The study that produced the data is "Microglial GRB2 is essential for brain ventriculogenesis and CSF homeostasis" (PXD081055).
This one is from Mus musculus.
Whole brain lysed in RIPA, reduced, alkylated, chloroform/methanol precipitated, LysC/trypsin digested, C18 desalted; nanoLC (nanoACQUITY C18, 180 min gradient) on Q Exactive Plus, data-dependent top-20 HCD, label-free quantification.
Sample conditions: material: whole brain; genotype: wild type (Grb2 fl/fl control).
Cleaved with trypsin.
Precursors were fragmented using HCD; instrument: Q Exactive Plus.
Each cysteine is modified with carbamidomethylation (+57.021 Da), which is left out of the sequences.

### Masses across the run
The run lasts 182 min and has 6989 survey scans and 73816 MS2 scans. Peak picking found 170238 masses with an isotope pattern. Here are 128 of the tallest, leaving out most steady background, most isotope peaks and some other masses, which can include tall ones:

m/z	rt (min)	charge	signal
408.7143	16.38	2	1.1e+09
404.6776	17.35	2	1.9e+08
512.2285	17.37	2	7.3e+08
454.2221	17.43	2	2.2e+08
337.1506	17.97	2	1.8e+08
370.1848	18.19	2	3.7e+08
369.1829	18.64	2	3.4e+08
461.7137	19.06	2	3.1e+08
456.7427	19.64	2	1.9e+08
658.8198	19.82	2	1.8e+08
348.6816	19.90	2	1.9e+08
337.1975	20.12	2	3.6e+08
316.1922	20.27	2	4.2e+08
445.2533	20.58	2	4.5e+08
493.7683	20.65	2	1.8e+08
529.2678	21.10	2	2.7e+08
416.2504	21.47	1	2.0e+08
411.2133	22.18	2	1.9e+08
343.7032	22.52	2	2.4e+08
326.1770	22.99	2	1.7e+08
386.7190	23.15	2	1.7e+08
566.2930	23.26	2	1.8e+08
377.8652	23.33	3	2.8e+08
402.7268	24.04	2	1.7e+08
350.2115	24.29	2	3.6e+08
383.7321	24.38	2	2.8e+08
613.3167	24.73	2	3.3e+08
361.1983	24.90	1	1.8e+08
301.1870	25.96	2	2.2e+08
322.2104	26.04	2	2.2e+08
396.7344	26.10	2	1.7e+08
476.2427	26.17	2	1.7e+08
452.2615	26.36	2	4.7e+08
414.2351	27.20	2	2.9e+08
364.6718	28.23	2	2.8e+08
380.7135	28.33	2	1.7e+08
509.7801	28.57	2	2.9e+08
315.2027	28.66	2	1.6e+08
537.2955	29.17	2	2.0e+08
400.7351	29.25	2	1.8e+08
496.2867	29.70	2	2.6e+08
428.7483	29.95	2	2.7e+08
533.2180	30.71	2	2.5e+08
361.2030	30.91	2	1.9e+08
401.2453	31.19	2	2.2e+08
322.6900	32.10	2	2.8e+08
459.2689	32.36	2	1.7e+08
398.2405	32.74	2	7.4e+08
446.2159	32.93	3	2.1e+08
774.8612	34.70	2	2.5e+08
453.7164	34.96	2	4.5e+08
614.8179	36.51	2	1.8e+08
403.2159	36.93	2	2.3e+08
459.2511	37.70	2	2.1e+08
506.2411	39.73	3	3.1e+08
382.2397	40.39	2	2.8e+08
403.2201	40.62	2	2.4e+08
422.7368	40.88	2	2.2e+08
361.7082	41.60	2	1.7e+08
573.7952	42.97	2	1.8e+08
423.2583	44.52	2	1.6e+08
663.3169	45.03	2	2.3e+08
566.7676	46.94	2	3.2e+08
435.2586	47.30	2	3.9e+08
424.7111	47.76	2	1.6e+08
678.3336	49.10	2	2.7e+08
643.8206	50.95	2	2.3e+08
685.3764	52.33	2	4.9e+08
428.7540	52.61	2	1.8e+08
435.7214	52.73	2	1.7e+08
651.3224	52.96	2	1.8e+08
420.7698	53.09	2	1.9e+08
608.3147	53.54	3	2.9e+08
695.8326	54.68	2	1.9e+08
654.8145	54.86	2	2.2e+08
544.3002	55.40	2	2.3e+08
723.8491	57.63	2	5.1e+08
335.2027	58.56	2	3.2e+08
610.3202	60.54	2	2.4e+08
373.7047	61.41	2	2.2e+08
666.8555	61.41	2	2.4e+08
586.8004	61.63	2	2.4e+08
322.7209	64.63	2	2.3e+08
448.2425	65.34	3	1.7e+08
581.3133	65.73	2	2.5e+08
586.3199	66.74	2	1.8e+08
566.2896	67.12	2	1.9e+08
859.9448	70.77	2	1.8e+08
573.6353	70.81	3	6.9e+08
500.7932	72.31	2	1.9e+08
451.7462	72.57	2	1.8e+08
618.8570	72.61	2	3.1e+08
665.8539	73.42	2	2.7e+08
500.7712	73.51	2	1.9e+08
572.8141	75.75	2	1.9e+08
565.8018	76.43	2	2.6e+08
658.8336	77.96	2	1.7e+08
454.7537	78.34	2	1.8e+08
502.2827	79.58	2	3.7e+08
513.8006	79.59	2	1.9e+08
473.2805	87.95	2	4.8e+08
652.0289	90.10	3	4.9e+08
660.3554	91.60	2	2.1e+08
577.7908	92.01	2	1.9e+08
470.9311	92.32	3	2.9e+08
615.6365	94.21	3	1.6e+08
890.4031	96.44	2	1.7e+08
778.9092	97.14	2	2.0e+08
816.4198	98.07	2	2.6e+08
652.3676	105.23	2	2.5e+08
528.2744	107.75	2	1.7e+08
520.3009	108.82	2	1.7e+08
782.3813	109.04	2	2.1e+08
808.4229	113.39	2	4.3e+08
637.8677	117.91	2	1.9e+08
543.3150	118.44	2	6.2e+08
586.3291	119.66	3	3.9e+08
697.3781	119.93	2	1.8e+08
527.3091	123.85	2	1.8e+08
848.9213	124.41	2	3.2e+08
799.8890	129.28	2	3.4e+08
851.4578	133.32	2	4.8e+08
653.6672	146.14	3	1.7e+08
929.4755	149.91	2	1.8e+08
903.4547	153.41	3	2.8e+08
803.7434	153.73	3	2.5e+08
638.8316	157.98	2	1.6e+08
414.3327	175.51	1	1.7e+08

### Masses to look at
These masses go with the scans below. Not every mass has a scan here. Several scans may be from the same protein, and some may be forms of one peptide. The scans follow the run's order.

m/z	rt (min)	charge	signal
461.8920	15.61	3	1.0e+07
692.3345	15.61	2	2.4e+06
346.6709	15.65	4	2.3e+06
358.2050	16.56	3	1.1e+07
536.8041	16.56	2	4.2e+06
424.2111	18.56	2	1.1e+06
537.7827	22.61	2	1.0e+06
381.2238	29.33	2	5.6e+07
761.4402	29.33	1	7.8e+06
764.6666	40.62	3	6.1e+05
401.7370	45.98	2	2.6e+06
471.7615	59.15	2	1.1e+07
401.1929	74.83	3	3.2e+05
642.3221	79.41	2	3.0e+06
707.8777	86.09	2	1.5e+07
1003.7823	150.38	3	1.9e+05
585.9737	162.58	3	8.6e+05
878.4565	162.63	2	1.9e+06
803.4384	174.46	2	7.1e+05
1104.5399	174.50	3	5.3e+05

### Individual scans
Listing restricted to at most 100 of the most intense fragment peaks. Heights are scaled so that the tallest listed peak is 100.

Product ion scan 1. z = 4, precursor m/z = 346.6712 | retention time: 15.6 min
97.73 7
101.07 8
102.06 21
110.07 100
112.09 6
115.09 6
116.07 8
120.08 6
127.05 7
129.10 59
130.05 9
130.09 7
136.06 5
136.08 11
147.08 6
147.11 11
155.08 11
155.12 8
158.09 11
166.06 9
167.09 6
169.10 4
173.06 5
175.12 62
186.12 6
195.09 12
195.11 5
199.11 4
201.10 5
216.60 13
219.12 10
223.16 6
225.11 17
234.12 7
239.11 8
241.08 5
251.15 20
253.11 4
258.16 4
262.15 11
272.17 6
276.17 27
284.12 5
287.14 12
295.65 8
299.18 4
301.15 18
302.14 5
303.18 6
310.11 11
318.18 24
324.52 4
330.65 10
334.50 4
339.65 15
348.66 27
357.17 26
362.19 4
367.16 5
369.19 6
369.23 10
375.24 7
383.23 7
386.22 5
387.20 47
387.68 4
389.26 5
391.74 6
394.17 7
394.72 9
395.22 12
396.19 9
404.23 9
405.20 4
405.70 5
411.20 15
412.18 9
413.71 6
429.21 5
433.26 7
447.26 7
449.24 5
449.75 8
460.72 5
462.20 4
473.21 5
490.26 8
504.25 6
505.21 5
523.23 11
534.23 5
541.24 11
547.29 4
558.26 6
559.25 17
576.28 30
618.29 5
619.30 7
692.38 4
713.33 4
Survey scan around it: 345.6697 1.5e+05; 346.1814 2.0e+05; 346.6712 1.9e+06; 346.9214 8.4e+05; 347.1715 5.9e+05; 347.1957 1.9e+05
Likeliest peptide: KGDQELHGDQTR (secure)
Source protein: Cell adhesion molecule 3 (Cadm3, Q99N28)
Ion assignments: 101.07 [immonium Q]; 102.06 [immonium E]; 110.07 [immonium H]; 112.09 [immonium R-NH3]; 158.09 [y(1)-NH3]; 167.09 [int(HG-CO)]; 169.10 [b(2)-NH3]; 173.06 [int(GD)]; 175.12 [y(1)]; 186.12 [b(2)]; 195.09 [int(HG)]; 223.16 [int(LH-CO)]; 251.15 [int(LH)]; 258.16 [y(2)-H2O]; 276.17 [y(2)]; 284.12 [b(3)-NH3]; 301.15 [b(3)]; 310.11 [int(HGD)]; 348.66 [y(6)-NH3++]; 357.17 [y(6)++]; 386.22 [y(3)-H2O]; 387.20 [y(3)-NH3]; 396.19 [b(7)-NH3++]; 404.23 [y(3)]; 405.20 [y(7)-NH3++]; 411.20 [b(4)-H2O]; 412.18 [b(4)-NH3]; 413.71 [y(7)++]; 429.21 [b(4)]; 559.25 [y(5)-NH3]; 576.28 [y(5)]; 713.33 [y(6)]

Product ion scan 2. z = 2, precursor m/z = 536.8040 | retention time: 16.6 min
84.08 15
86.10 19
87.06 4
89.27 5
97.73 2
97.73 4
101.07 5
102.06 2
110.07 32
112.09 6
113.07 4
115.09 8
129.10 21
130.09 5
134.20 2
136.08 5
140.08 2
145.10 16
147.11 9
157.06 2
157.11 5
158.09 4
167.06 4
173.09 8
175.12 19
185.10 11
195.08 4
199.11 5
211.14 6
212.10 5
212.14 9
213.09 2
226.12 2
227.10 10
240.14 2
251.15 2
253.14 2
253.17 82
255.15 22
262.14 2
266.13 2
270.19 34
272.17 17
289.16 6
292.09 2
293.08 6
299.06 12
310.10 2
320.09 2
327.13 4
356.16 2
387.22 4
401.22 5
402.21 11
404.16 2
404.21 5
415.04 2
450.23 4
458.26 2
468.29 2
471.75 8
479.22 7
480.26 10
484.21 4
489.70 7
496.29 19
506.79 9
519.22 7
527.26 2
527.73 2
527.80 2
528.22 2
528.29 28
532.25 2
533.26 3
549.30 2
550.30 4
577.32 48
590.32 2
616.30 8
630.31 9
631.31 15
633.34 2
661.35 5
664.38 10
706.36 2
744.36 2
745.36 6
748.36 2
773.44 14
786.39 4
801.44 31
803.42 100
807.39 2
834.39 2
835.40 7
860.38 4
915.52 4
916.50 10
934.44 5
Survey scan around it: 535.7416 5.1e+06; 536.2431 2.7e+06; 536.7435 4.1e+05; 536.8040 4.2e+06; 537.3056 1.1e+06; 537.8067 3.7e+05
Likeliest peptide: IRPEPAHPR (secure)
Source protein: Cell adhesion molecule 3 (Cadm3, Q99N28)
Ion assignments: 86.10 [immonium L/I]; 102.06 [immonium E]; 110.07 [immonium H]; 112.09 [immonium R-NH3]; 157.11 [y(1)-H2O]; 158.09 [y(1)-NH3]; 175.12 [y(1)]; 199.11 [int(PE-CO)]; 227.10 [int(PE)]; 240.14 [b(4)-NH3++]; 253.17 [b(2)-NH3]; 255.15 [y(2)-NH3]; 270.19 [b(2)]; 272.17 [y(2)]; 289.16 [y(5)++]; 401.22 [b(7)++]; 402.21 [y(7)++]; 468.29 [a(4)]; 471.75 [y(8)-NH3++]; 480.26 [int(RPEP)]; 496.29 [b(4)]; 527.80 [p-H2O++]; 528.29 [p-NH3++]; 532.25 [int(PEPAH)]; 577.32 [y(5)]; 664.38 [b(6)]; 706.36 [y(6)]; 773.44 [a(7)]; 786.39 [y(7)-NH3]; 801.44 [b(7)]; 803.42 [y(7)]

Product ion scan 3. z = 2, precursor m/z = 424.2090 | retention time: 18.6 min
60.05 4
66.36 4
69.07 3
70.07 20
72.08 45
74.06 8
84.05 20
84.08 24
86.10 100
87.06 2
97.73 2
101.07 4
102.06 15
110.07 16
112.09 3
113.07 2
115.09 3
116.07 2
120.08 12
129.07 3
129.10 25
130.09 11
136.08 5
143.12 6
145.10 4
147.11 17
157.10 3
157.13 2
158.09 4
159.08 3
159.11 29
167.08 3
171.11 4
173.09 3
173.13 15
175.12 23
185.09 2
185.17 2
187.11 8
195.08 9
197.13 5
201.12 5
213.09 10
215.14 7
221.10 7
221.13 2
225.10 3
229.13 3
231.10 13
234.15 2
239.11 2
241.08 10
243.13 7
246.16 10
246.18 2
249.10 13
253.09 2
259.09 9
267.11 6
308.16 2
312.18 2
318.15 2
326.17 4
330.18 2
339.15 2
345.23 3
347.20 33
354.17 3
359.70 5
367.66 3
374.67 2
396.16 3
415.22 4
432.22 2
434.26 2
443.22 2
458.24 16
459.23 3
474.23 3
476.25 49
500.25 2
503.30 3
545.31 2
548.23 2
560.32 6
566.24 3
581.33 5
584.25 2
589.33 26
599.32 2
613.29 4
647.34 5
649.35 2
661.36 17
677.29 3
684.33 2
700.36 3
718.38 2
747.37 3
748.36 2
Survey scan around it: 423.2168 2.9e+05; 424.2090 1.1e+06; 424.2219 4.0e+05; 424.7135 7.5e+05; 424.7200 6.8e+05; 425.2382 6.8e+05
Likeliest peptide: EEIETAR (probable)
Source protein: KIF-binding protein (Kifbp, Q6ZPU9)
Ion assignments: 74.06 [immonium T]; 84.05 [immonium E-H2O]; 86.10 [immonium L/I]; 102.06 [a(1)]; 112.09 [immonium R-NH3]; 158.09 [y(1)-NH3]; 175.12 [y(1)]; 229.13 [y(2)-NH3]; 231.10 [a(2)]; 241.08 [b(2)-H2O]; 246.16 [y(2)]; 259.09 [b(2)]; 330.18 [y(3)-NH3]; 347.20 [y(3)]; 354.17 [b(3)-H2O]; 415.22 [int(IETA)]; 458.24 [y(4)-H2O]; 476.25 [y(4)]; 589.33 [y(5)]; 700.36 [y(6)-H2O]; 718.38 [y(6)]

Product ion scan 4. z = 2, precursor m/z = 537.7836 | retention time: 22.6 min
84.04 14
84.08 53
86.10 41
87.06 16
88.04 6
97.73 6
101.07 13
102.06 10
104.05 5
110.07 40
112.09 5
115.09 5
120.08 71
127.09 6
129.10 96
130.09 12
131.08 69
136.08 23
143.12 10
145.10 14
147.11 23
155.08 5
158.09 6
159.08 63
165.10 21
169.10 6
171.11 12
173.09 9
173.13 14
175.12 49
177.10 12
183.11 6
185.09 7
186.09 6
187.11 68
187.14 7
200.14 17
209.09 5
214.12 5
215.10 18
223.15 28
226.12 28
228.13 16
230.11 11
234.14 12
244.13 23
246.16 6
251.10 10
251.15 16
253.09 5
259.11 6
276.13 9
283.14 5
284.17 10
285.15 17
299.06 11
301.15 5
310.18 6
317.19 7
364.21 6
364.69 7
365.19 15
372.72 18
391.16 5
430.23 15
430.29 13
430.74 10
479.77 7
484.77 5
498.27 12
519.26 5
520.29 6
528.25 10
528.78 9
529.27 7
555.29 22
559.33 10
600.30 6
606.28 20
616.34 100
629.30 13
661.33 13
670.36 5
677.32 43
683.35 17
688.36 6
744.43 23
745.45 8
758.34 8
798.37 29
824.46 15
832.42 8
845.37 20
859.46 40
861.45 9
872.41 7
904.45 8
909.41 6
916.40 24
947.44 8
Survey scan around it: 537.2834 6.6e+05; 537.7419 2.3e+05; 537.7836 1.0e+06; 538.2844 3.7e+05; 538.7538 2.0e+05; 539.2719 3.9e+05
Likeliest peptide: DVDKGELAAR picked at isotope +1 (probable)
Ion assignments: 84.04 [immonium E-H2O]; 84.08 [immonium K-NH3]; 86.10 [immonium L/I]; 88.04 [a(1)]; 102.06 [immonium E]; 112.09 [immonium R-NH3]; 158.09 [y(1)-NH3]; 175.12 [y(1)]; 187.11 [a(2)]; 215.10 [b(2)]; 246.16 [y(2)]; 301.15 [int(DKG)]; 317.19 [y(3)]; 364.21 [y(7)-NH3++]; 372.72 [y(7)++]; 479.77 [y(9)++]; 616.34 [y(6)]; 744.43 [y(7)]; 859.46 [y(8)]
Another precursor seems to contribute: SAASETYMSK (2+), giving 147.11 [y(1)]; 159.08 [b(2)]; 230.11 [b(3)]; 234.14 [y(2)]; 365.19 [y(3)]; 528.25 [y(4)]; 629.30 [y(5)]; 758.34 [y(6)]; 845.37 [y(7)]; 916.40 [y(8)]

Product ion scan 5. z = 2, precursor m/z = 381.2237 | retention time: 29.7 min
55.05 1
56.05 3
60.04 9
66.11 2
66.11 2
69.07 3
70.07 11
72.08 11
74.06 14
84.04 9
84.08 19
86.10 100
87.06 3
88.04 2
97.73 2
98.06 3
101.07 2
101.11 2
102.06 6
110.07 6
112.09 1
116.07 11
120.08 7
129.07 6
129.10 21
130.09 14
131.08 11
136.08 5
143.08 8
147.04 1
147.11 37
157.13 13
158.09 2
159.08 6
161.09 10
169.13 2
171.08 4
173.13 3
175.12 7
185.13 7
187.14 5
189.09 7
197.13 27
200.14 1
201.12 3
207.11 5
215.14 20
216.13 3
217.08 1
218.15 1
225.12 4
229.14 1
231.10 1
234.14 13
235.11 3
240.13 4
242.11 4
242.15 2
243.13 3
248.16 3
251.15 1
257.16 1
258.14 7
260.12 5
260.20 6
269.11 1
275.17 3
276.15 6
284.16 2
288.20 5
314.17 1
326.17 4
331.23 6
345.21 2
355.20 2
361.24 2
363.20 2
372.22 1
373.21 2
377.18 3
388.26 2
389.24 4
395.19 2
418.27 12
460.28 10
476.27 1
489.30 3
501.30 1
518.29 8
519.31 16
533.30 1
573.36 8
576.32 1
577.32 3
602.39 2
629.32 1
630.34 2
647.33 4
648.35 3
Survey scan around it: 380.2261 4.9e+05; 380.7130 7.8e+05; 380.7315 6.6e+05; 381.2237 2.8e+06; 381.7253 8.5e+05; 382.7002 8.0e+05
Likeliest peptide: STIAIEK (secure)
Source protein: Ubiquitin conjugation factor E4 B (Ube4b, Q9ES00)
Ion assignments: 60.04 [a(1)]; 74.06 [immonium T]; 84.04 [immonium E-H2O]; 84.08 [immonium K-NH3]; 86.10 [immonium L/I]; 101.11 [immonium K]; 102.06 [immonium E]; 129.10 [y(1)-H2O]; 130.09 [y(1)-NH3]; 147.11 [y(1)]; 161.09 [a(2)]; 171.08 [b(2)-H2O]; 189.09 [b(2)]; 258.14 [y(2)-H2O]; 276.15 [y(2)]; 284.16 [b(3)-H2O]; 314.17 [int(AIE)]; 345.21 [a(4)]; 355.20 [b(4)-H2O]; 372.22 [p-H2O++]; 373.21 [b(4)]; 389.24 [y(3)]; 460.28 [y(4)]; 573.36 [y(5)]

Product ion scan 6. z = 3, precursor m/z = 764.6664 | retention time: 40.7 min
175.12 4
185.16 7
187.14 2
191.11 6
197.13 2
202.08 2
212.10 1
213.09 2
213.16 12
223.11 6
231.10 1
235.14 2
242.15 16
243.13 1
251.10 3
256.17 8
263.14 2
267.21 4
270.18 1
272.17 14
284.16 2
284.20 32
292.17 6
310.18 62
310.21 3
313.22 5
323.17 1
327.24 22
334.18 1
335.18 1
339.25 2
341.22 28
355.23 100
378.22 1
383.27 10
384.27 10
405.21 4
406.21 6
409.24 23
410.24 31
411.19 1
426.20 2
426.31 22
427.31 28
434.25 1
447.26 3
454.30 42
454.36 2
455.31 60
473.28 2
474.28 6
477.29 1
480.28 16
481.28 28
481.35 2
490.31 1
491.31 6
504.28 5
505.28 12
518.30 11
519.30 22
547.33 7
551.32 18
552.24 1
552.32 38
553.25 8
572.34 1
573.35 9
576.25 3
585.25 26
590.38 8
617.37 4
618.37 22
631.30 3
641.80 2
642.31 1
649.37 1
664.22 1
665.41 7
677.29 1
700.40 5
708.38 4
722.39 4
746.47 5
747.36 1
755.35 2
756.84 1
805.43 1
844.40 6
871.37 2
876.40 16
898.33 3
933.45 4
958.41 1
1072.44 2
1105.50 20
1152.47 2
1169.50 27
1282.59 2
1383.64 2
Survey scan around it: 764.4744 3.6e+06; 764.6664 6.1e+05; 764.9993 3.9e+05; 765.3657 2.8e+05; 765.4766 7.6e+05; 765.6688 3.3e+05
Likeliest peptide: YSNSDNVETIPNSGHM[Oxidation]EEPR (probable)
Source protein: Metabotropic glycine receptor (Gpr158, Q8C419)
Ion assignments: 175.12 [y(1)]; 223.11 [a(2)]; 251.10 [b(2)]; 272.17 [y(2)]; 553.25 [y(10)-CH4SO++]; 576.25 [y(10)-H2O++]; 585.25 [y(10)++]; 641.80 [y(11)++]; 664.22 [b(6)-NH3]; 677.29 [y(5)]; 756.84 [y(13)++]; 871.37 [y(7)]; 958.41 [y(8)]; 1072.44 [y(9)]; 1105.50 [y(10)-CH4SO]; 1152.47 [y(10)-NH3]; 1169.50 [y(10)]; 1282.59 [y(11)]; 1383.64 [y(12)]

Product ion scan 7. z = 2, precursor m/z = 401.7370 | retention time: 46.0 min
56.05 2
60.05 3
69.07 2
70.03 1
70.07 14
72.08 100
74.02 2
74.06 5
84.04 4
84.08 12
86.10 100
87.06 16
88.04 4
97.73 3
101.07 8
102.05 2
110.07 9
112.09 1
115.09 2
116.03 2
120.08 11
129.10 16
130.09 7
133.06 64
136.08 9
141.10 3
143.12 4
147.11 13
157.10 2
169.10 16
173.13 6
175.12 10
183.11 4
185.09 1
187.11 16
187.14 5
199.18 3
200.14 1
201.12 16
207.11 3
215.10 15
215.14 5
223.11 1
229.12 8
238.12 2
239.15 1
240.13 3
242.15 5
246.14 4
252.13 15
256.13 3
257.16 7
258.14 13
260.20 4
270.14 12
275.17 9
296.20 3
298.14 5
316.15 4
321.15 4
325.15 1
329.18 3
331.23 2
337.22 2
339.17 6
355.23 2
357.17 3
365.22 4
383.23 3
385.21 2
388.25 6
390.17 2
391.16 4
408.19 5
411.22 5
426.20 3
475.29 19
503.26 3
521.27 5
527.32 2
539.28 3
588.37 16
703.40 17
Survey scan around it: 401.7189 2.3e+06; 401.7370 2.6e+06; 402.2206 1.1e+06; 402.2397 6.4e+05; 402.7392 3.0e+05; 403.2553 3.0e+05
Likeliest peptide: VDISLQK (secure)
Source protein: Metabotropic glycine receptor (Gpr158, Q8C419)
Ion assignments: 60.05 [immonium S]; 72.08 [immonium V]; 84.04 [immonium Q-NH3]; 84.08 [immonium K-NH3]; 86.10 [immonium L/I]; 88.04 [immonium D]; 101.07 [immonium Q]; 129.10 [y(1)-H2O]; 130.09 [y(1)-NH3]; 147.11 [y(1)]; 173.13 [int(IS-CO)]; 183.11 [int(IS-H2O)]; 187.11 [a(2)]; 201.12 [int(IS)]; 215.10 [b(2)]; 229.12 [int(DI)]; 242.15 [int(LQ)]; 257.16 [y(2)-H2O]; 258.14 [y(2)-NH3]; 275.17 [y(2)]; 298.14 [int(DIS-H2O)]; 316.15 [int(DIS)]; 329.18 [int(SLQ)]; 388.25 [y(3)]; 475.29 [y(4)]; 588.37 [y(5)]; 703.40 [y(6)]

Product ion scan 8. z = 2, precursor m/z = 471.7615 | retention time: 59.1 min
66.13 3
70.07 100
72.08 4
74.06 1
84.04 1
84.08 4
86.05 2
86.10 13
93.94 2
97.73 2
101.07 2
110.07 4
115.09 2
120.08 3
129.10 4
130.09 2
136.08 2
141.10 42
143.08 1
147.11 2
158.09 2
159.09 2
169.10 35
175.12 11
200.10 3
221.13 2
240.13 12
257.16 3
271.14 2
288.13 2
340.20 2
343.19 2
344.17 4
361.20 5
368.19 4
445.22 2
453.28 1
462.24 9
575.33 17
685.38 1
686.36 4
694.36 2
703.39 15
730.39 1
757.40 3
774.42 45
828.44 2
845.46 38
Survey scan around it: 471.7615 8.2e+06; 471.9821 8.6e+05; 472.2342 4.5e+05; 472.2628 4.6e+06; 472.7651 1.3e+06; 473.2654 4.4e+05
Likeliest peptide: PAAQLTWR (secure)
Source protein: Cell adhesion molecule 3 (Cadm3, Q99N28)
Ion assignments: 70.07 [immonium P]; 74.06 [immonium T]; 84.04 [immonium Q-NH3]; 86.10 [immonium L/I]; 101.07 [immonium Q]; 115.09 [int(AA-CO)]; 141.10 [a(2)]; 143.08 [int(AA)]; 158.09 [y(1)-NH3]; 159.09 [immonium W]; 169.10 [b(2)]; 175.12 [y(1)]; 200.10 [int(AQ)]; 240.13 [b(3)]; 271.14 [int(AAQ)]; 288.13 [int(TW)]; 340.20 [a(4)]; 343.19 [y(5)-H2O++]; 344.17 [y(2)-NH3]; 361.20 [y(2)]; 368.19 [b(4)]; 445.22 [y(3)-NH3]; 462.24 [y(3)]; 575.33 [y(4)]; 685.38 [y(5)-H2O]; 686.36 [y(5)-NH3]; 703.39 [y(5)]; 757.40 [y(6)-NH3]; 774.42 [y(6)]; 828.44 [y(7)-NH3]; 845.46 [y(7)]

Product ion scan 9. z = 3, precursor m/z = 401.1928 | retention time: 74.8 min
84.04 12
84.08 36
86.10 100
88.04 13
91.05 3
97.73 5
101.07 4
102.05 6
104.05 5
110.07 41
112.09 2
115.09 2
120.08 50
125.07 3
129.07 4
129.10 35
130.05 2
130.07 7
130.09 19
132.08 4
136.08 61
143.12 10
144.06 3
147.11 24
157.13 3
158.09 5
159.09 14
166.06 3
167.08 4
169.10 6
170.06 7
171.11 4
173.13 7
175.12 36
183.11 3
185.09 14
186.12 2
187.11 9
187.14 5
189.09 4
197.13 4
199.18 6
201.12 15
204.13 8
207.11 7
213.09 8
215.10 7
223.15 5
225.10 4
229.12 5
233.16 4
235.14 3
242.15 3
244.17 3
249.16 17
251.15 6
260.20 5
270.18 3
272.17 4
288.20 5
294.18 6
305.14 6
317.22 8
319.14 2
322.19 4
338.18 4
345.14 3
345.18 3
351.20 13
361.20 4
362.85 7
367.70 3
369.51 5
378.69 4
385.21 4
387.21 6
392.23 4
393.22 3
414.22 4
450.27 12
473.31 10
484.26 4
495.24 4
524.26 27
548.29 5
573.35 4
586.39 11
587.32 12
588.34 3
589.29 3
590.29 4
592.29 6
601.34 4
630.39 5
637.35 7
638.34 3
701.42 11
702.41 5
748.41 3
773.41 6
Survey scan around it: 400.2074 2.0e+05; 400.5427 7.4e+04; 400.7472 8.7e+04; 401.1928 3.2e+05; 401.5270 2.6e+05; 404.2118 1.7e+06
Likeliest peptide: DPDTWHVGFK (secure)
Source protein: Alpha-ketoglutarate-dependent dioxygenase FTO (Fto, Q8BGW1)
Ion assignments: 84.08 [immonium K-NH3]; 88.04 [a(1)]; 110.07 [immonium H]; 120.08 [immonium F]; 129.10 [y(1)-H2O]; 130.09 [y(1)-NH3]; 147.11 [y(1)]; 159.09 [immonium W]; 185.09 [a(2)]; 213.09 [b(2)]; 294.18 [y(2)]; 351.20 [y(3)]; 362.85 [y(9)+++]; 378.69 [y(6)-NH3++]; 387.21 [y(6)++]; 450.27 [y(4)]; 495.24 [y(8)++]; 524.26 [int(TWHV)]; 587.32 [y(5)]; 773.41 [y(6)]
Another precursor seems to contribute: VDLGVLGK (2+), giving 204.13 [y(2)]; 215.10 [b(2)]; 317.22 [y(3)]; 385.21 [b(4)]; 473.31 [y(5)]; 586.39 [y(6)]; 701.42 [y(7)]

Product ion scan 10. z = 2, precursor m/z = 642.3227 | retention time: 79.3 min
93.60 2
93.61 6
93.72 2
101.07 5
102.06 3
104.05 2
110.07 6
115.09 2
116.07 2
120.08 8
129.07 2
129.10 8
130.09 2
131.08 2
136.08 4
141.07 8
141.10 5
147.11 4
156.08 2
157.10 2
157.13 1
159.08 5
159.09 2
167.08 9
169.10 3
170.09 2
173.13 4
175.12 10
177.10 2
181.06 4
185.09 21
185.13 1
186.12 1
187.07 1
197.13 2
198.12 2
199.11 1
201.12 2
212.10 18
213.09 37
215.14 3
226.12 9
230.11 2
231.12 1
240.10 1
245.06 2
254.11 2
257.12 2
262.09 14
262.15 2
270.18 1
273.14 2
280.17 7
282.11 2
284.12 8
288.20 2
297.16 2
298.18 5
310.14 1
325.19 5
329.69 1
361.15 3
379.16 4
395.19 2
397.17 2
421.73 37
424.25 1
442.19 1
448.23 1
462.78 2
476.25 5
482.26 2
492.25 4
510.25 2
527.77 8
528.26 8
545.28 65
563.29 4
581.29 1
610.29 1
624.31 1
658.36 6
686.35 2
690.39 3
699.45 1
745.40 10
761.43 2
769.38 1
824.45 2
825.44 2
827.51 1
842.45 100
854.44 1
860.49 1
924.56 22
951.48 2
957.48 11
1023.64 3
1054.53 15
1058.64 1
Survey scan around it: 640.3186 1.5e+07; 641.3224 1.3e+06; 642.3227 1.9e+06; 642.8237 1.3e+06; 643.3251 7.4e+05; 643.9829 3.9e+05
Likeliest peptide: ASAPDPSIPWSR (secure)
Source protein: Metabotropic glycine receptor (Gpr158, Q8C419)
Ion assignments: 131.08 [a(2)]; 141.07 [b(2)-H2O]; 141.10 [int(AP-CO)]; 157.10 [int(PS-CO)]; 159.08 [b(2)]; 159.09 [immonium W]; 167.08 [int(PS-H2O)]; 169.10 [int(AP)]; 173.13 [int(SI-CO)]; 175.12 [y(1)]; 185.09 [int(PS)]; 201.12 [int(SI)]; 212.10 [b(3)-H2O]; 213.09 [int(PD)]; 230.11 [b(3)]; 262.15 [y(2)]; 280.17 [int(PSI-H2O)]; 284.12 [int(APD)]; 298.18 [int(PSI)]; 310.14 [int(PDP)]; 397.17 [int(PDPS)]; 421.73 [y(7)++]; 442.19 [b(5)]; 448.23 [y(3)]; 510.25 [int(PDPSI)]; 527.77 [y(9)++]; 545.28 [y(4)]; 563.29 [y(10)++]; 658.36 [y(5)]; 745.40 [y(6)]; 824.45 [y(7)-H2O]; 842.45 [y(7)]; 957.48 [y(8)]; 1054.53 [y(9)]
Another precursor seems to contribute: NM[Oxidation]VPQQALVIR (2+), giving 262.09 [b(2)]; 288.20 [y(2)]; 361.15 [b(3)]; 699.45 [y(6)]; 827.51 [y(7)]; 924.56 [y(8)]

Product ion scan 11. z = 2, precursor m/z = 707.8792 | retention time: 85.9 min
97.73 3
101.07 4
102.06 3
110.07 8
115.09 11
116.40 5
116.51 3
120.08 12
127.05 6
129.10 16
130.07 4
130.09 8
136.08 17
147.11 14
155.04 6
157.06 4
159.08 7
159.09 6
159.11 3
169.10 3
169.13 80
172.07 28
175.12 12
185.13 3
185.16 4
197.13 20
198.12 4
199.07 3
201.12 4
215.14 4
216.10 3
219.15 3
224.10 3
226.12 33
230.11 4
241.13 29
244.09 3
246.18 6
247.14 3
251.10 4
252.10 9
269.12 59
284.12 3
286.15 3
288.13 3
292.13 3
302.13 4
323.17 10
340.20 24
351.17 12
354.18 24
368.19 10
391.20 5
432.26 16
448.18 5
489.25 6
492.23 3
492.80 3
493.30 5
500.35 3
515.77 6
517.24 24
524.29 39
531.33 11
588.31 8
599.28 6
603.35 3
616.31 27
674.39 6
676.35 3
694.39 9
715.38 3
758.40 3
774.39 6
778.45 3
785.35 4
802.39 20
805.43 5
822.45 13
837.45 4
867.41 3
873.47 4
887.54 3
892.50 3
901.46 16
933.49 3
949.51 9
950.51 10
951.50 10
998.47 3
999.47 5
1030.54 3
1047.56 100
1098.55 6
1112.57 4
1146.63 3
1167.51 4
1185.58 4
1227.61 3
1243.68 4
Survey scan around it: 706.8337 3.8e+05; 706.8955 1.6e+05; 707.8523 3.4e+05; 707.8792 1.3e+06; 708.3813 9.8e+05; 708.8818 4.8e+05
Likeliest peptide: GNPVPQQYVWVK (secure)
Source protein: Cell adhesion molecule 3 (Cadm3, Q99N28)
Ion assignments: 101.07 [immonium Q]; 129.10 [y(1)-H2O]; 130.09 [y(1)-NH3]; 136.08 [immonium Y]; 147.11 [y(1)]; 155.04 [b(2)-NH3]; 159.09 [immonium W]; 169.13 [int(PV-CO)]; 172.07 [b(2)]; 197.13 [int(PV)]; 198.12 [int(PQ-CO)]; 226.12 [int(PQ)]; 241.13 [a(3)]; 246.18 [y(2)]; 252.10 [b(3)-NH3]; 269.12 [b(3)]; 286.15 [int(VW)]; 292.13 [int(QY)]; 340.20 [a(4)]; 351.17 [b(4)-NH3]; 354.18 [int(PQQ)]; 368.19 [b(4)]; 391.20 [int(QYV)]; 432.26 [y(3)]; 515.77 [y(8)-NH3++]; 517.24 [int(PQQY)]; 524.29 [y(8)++]; 531.33 [y(4)]; 616.31 [int(PQQYV)]; 694.39 [y(5)]; 802.39 [int(PQQYVW)]; 805.43 [y(6)-NH3]; 822.45 [y(6)]; 933.49 [y(7)-NH3]; 950.51 [y(7)]; 1030.54 [y(8)-NH3]; 1047.56 [y(8)]; 1146.63 [y(9)]; 1243.68 [y(10)]

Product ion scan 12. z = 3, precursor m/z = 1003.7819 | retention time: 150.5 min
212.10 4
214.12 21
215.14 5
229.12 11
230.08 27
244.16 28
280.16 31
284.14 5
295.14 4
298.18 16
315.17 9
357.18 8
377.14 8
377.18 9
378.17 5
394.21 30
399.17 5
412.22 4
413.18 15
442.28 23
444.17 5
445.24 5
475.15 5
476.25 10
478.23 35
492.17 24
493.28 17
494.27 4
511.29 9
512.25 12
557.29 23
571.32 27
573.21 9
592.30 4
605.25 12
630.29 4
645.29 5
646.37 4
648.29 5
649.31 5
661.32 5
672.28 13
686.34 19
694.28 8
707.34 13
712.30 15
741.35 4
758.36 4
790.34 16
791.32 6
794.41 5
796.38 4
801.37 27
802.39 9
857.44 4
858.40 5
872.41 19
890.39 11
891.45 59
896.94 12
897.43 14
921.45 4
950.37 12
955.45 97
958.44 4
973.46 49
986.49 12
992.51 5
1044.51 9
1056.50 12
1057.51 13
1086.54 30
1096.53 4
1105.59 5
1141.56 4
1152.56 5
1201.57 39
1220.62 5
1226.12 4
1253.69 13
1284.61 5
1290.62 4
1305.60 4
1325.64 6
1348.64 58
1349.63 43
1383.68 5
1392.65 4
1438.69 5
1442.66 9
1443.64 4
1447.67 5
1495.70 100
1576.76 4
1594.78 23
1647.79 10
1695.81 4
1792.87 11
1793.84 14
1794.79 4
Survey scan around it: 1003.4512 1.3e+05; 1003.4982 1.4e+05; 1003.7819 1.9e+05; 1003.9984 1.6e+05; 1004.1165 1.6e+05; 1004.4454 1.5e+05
Likeliest peptide: DNFDIGEVCPWEVYDLTPGPM[Oxidation]PSEPK picked at isotope +1 (secure)
Source protein: Metabotropic glycine receptor (Gpr158, Q8C419)
Ion assignments: 230.08 [b(2)]; 244.16 [y(2)]; 377.14 [b(3)]; 378.17 [int(VYD)]; 399.17 [int(PGPM[Oxidation])]; 413.18 [int(PWE)]; 444.17 [int(CPW)]; 475.15 [b(4)-NH3]; 478.23 [y(9)++]; 492.17 [b(4)]; 512.25 [int(PWEV)]; 557.29 [y(5)]; 573.21 [int(CPWE)]; 605.25 [b(5)]; 790.34 [int(PWEVYD)]; 791.32 [b(7)]; 794.41 [y(8)-CH4SO]; 801.37 [y(7)]; 858.40 [y(8)]; 890.39 [b(8)]; 891.45 [y(9)-CH4SO]; 955.45 [y(9)]; 992.51 [y(10)-CH4SO]; 1056.50 [y(10)]; 1057.51 [y(10) iso1]; 1105.59 [y(11)-CH4SO]; 1152.56 [y(11)-NH3]; 1284.61 [y(12)]; 1383.68 [y(13)-CH4SO]; 1447.67 [y(13)]

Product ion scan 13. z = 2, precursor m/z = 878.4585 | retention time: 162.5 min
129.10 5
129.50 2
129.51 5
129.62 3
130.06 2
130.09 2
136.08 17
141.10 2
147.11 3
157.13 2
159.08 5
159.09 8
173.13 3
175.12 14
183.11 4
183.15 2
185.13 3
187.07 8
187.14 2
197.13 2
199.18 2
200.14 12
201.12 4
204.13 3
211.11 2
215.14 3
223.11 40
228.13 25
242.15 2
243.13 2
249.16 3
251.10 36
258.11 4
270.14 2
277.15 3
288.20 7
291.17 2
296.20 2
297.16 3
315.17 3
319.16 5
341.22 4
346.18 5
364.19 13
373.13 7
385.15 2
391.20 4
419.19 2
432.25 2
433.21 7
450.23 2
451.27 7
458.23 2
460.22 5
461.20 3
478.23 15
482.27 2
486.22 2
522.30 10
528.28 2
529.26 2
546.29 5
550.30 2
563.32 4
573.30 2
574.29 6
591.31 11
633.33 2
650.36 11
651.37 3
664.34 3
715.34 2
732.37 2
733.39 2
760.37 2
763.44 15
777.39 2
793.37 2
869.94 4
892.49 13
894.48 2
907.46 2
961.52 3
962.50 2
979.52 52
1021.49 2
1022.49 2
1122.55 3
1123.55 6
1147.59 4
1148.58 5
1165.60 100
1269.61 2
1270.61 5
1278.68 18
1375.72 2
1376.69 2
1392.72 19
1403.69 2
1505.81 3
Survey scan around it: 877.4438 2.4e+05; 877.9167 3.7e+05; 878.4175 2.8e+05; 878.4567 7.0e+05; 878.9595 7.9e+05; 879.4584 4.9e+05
Likeliest peptide: SYLNIWSELQAYIR (secure)
Source protein: Adenylyl cyclase-associated protein 2 (Cap2, Q9CYT6)
Ion assignments: 136.08 [immonium Y]; 159.09 [immonium W]; 175.12 [y(1)]; 200.14 [int(LN-CO)]; 215.14 [int(EL-CO)]; 223.11 [a(2)]; 228.13 [int(LN)]; 242.15 [int(LQ)]; 243.13 [int(EL)]; 249.16 [int(YL-CO)]; 251.10 [b(2)]; 277.15 [int(YL)]; 288.20 [y(2)]; 341.22 [int(LNI)]; 346.18 [b(3)-H2O]; 364.19 [b(3)]; 391.20 [int(YLN)]; 450.23 [a(4)]; 451.27 [y(3)]; 458.23 [int(SELQ)]; 460.22 [b(4)-H2O]; 461.20 [b(4)-NH3]; 478.23 [b(4)]; 522.30 [y(4)]; 563.32 [a(5)]; 573.30 [b(5)-H2O]; 574.29 [b(5)-NH3]; 591.31 [b(5)]; 633.33 [y(5)-NH3]; 650.36 [y(5)]; 760.37 [b(6)-NH3]; 763.44 [y(6)]; 777.39 [b(6)]; 869.94 [p-NH3++]; 892.49 [y(7)]; 961.52 [y(8)-H2O]; 979.52 [y(8)]; 1147.59 [y(9)-H2O]; 1148.58 [y(9)-H2O iso1]; 1165.60 [y(9)]; 1278.68 [y(10)]; 1392.72 [y(11)]; 1505.81 [y(12)]

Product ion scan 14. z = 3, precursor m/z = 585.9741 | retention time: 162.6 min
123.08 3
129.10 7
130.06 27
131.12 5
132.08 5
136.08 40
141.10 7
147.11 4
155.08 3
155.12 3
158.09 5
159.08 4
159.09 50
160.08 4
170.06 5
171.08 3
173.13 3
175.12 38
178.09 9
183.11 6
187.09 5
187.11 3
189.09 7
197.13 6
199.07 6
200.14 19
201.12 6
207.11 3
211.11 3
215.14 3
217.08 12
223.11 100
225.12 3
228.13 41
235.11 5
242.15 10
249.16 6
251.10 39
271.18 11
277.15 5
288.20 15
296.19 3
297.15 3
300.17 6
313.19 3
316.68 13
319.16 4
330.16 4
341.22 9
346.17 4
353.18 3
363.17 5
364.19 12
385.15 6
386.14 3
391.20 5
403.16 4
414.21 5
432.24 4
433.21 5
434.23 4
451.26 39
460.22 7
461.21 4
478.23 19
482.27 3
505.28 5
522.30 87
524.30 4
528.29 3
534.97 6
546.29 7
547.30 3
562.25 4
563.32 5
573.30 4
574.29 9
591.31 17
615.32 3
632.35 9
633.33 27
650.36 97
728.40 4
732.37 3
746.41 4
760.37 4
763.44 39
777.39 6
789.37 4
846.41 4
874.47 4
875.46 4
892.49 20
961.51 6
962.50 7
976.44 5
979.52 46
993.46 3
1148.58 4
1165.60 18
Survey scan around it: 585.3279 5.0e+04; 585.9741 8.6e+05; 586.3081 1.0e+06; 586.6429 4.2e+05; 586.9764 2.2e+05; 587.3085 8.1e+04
The same neutral mass as scan 13, in a different charge state and at about the same time. Recurring here: scan 13's y(2), y(3), y(4), y(5), y(6), y(7), y(8) and y(9).
Likeliest peptide: SYLNIWSELQAYIR (secure)
Source protein: Adenylyl cyclase-associated protein 2 (Cap2, Q9CYT6)
Ion assignments: 136.08 [immonium Y]; 158.09 [y(1)-NH3]; 159.09 [immonium W]; 175.12 [y(1)]; 189.09 [int(SE-CO)]; 199.07 [int(SE-H2O)]; 200.14 [int(LN-CO)]; 207.11 [int(AY-CO)]; 217.08 [int(SE)]; 223.11 [a(2)]; 228.13 [int(LN)]; 235.11 [int(AY)]; 242.15 [int(LQ)]; 249.16 [int(YL-CO)]; 251.10 [b(2)]; 271.18 [y(2)-NH3]; 277.15 [int(YL)]; 288.20 [y(2)]; 300.17 [int(IW)]; 313.19 [int(LQA)]; 330.16 [int(SEL)]; 341.22 [int(LNI)]; 346.17 [b(3)-H2O]; 363.17 [int(QAY)]; 364.19 [b(3)]; 385.15 [int(WSE-H2O)]; 391.20 [int(YLN)]; 403.16 [int(WSE)]; 414.21 [int(NIW)]; 434.23 [y(3)-NH3]; 451.26 [y(3)]; 460.22 [b(4)-H2O]; 461.21 [b(4)-NH3]; 478.23 [b(4)]; 505.28 [y(4)-NH3]; 522.30 [y(4)]; 573.30 [b(5)-H2O]; 574.29 [b(5)-NH3]; 591.31 [b(5)]; 633.33 [y(5)-NH3]; 650.36 [y(5)]; 746.41 [y(6)-NH3]; 760.37 [b(6)-NH3]; 763.44 [y(6)]; 777.39 [b(6)]; 846.41 [b(7)-H2O]; 874.47 [y(7)-H2O]; 875.46 [y(7)-NH3]; 892.49 [y(7)]; 961.51 [y(8)-H2O]; 962.50 [y(8)-NH3]; 976.44 [b(8)-NH3]; 979.52 [y(8)]; 993.46 [b(8)]; 1148.58 [y(9)-NH3]; 1165.60 [y(9)]

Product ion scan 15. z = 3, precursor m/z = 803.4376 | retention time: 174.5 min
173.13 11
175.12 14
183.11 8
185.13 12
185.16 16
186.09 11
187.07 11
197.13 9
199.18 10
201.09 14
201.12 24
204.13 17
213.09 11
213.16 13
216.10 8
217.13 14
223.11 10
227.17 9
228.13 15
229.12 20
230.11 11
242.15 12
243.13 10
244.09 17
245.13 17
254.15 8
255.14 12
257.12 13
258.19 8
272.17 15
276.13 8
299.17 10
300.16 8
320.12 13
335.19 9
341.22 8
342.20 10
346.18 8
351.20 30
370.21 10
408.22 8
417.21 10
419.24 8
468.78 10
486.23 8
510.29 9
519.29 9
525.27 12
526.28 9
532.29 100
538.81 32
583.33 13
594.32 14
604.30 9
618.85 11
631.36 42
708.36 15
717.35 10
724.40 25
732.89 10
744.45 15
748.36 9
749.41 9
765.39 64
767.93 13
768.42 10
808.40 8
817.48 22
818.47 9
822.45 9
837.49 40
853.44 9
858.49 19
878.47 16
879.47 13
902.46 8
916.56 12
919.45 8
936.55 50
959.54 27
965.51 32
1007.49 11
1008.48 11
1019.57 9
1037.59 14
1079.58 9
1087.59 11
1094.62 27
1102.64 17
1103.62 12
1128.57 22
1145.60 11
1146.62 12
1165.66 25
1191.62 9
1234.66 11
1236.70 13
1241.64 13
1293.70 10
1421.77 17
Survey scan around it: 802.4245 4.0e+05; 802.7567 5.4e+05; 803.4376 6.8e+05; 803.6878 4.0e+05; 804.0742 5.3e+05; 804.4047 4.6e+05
Likeliest peptide: LVSTDGFMLN[Deamidated]LLWVLQQLSTK picked at isotope +1 (outside chance) or LVSTDGFMLNLLWVLQQLSTK picked at isotope +2 (outside chance)
Source protein: Ubiquitin conjugation factor E4 B (Ube4b, Q9ES00), if the peptide is right
Ion assignments under the best match: 185.16 [a(2)]; 213.16 [b(2)]; 335.19 [y(3)]; 817.48 [y(7)]; 916.56 [y(8)]; 1102.64 [y(9)]

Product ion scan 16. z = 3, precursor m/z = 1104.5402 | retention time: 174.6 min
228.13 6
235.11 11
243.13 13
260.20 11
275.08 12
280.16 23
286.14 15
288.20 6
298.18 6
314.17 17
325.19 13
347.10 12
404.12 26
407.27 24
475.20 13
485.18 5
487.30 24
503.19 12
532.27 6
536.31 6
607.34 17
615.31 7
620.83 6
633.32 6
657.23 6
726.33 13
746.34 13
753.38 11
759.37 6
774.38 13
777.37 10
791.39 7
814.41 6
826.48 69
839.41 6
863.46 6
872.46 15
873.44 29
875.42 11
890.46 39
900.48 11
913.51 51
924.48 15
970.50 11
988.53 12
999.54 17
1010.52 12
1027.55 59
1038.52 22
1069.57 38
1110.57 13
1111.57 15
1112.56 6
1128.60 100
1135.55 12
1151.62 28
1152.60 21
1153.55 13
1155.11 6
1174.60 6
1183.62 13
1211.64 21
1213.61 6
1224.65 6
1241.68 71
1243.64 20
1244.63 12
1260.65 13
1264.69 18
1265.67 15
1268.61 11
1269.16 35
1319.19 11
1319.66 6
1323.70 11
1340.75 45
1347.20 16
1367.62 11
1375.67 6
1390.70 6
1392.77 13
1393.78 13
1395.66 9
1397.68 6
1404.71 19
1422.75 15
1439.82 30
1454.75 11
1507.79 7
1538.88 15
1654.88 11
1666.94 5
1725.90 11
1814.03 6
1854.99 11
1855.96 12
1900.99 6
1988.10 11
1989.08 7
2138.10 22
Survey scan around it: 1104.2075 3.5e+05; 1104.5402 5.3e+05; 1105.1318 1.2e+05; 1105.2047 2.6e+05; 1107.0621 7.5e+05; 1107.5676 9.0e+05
Likeliest peptide: GCGEVNGVN[Deamidated]GGVAPSVEAFDKLINSMVAEFLK picked at isotope +2 (probable)
Source protein: Adenylyl cyclase-associated protein 2 (Cap2, Q9CYT6)
Ion assignments: 228.13 [int(GVA)]; 260.20 [y(2)]; 275.08 [b(3)]; 286.14 [int(GEV)]; 325.19 [int(GVAP)]; 347.10 [int(CGE)]; 404.12 [b(4)]; 407.27 [y(3)]; 475.20 [a(5)]; 485.18 [b(5)-H2O]; 503.19 [b(5)]; 536.31 [y(4)]; 607.34 [y(5)]; 657.23 [b(7)-NH3]; 863.46 [y(15)++]; 924.48 [y(8)]; 1038.52 [y(9)]; 1069.57 [y(19)++]; 1151.62 [y(10)]; 1174.60 [y(22)-NH3++]; 1211.64 [y(23)++]; 1260.65 [y(24)-NH3++]; 1264.69 [y(11)]; 1269.16 [y(24)++]; 1347.20 [y(26)++]; 1392.77 [y(12)]; 1393.78 [y(12) iso1]; 1654.88 [y(14)]; 1725.90 [y(15)]; 1854.99 [y(16)]; 2138.10 [y(19)]

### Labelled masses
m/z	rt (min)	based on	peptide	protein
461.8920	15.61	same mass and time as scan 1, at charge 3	KGDQELHGDQTR	Cadm3
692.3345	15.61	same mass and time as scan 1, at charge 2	KGDQELHGDQTR	Cadm3
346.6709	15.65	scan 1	KGDQELHGDQTR	Cadm3
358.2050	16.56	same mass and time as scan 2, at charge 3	IRPEPAHPR	Cadm3
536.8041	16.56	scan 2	IRPEPAHPR	Cadm3
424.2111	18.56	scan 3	EEIETAR	Kifbp
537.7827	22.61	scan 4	DVDKGELAAR picked at isotope +1	-
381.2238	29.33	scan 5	STIAIEK	Ube4b
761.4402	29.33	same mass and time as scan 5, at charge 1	STIAIEK	Ube4b
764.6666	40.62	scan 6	YSNSDNVETIPNSGHM[Oxidation]EEPR	Gpr158
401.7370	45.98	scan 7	VDISLQK	Gpr158
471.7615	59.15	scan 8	PAAQLTWR	Cadm3
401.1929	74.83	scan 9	DPDTWHVGFK	Fto
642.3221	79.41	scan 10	ASAPDPSIPWSR	Gpr158
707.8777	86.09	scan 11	GNPVPQQYVWVK	Cadm3
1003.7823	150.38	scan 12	DNFDIGEVCPWEVYDLTPGPM[Oxidation]PSEPK picked at isotope +1	Gpr158
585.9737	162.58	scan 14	SYLNIWSELQAYIR	Cap2
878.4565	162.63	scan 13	SYLNIWSELQAYIR	Cap2
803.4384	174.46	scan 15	LVSTDGFMLN[Deamidated]LLWVLQQLSTK picked at isotope +1 (only a guess)	Ube4b, if the peptide is right
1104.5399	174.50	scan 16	GCGEVNGVN[Deamidated]GGVAPSVEAFDKLINSMVAEFLK picked at isotope +2	Cap2

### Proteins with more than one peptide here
- Scans 1, 2, 8 and 11: 4 peptides of Cell adhesion molecule 3 (Cadm3, Q99N28). These scans cover residues 157-176, 235-243 and 256-267 of its 396 residues.
- Scans 6, 7, 10 and 12: 4 peptides of Metabotropic glycine receptor (Gpr158, Q8C419). These scans cover residues 52-63, 306-312, 943-962 and 993-1018 of its 1200 residues.
- Scans 13, 14 and 16: 2 peptides of Adenylyl cyclase-associated protein 2 (Cap2, Q9CYT6). These scans cover residues 31-62 and 187-200 of its 476 residues.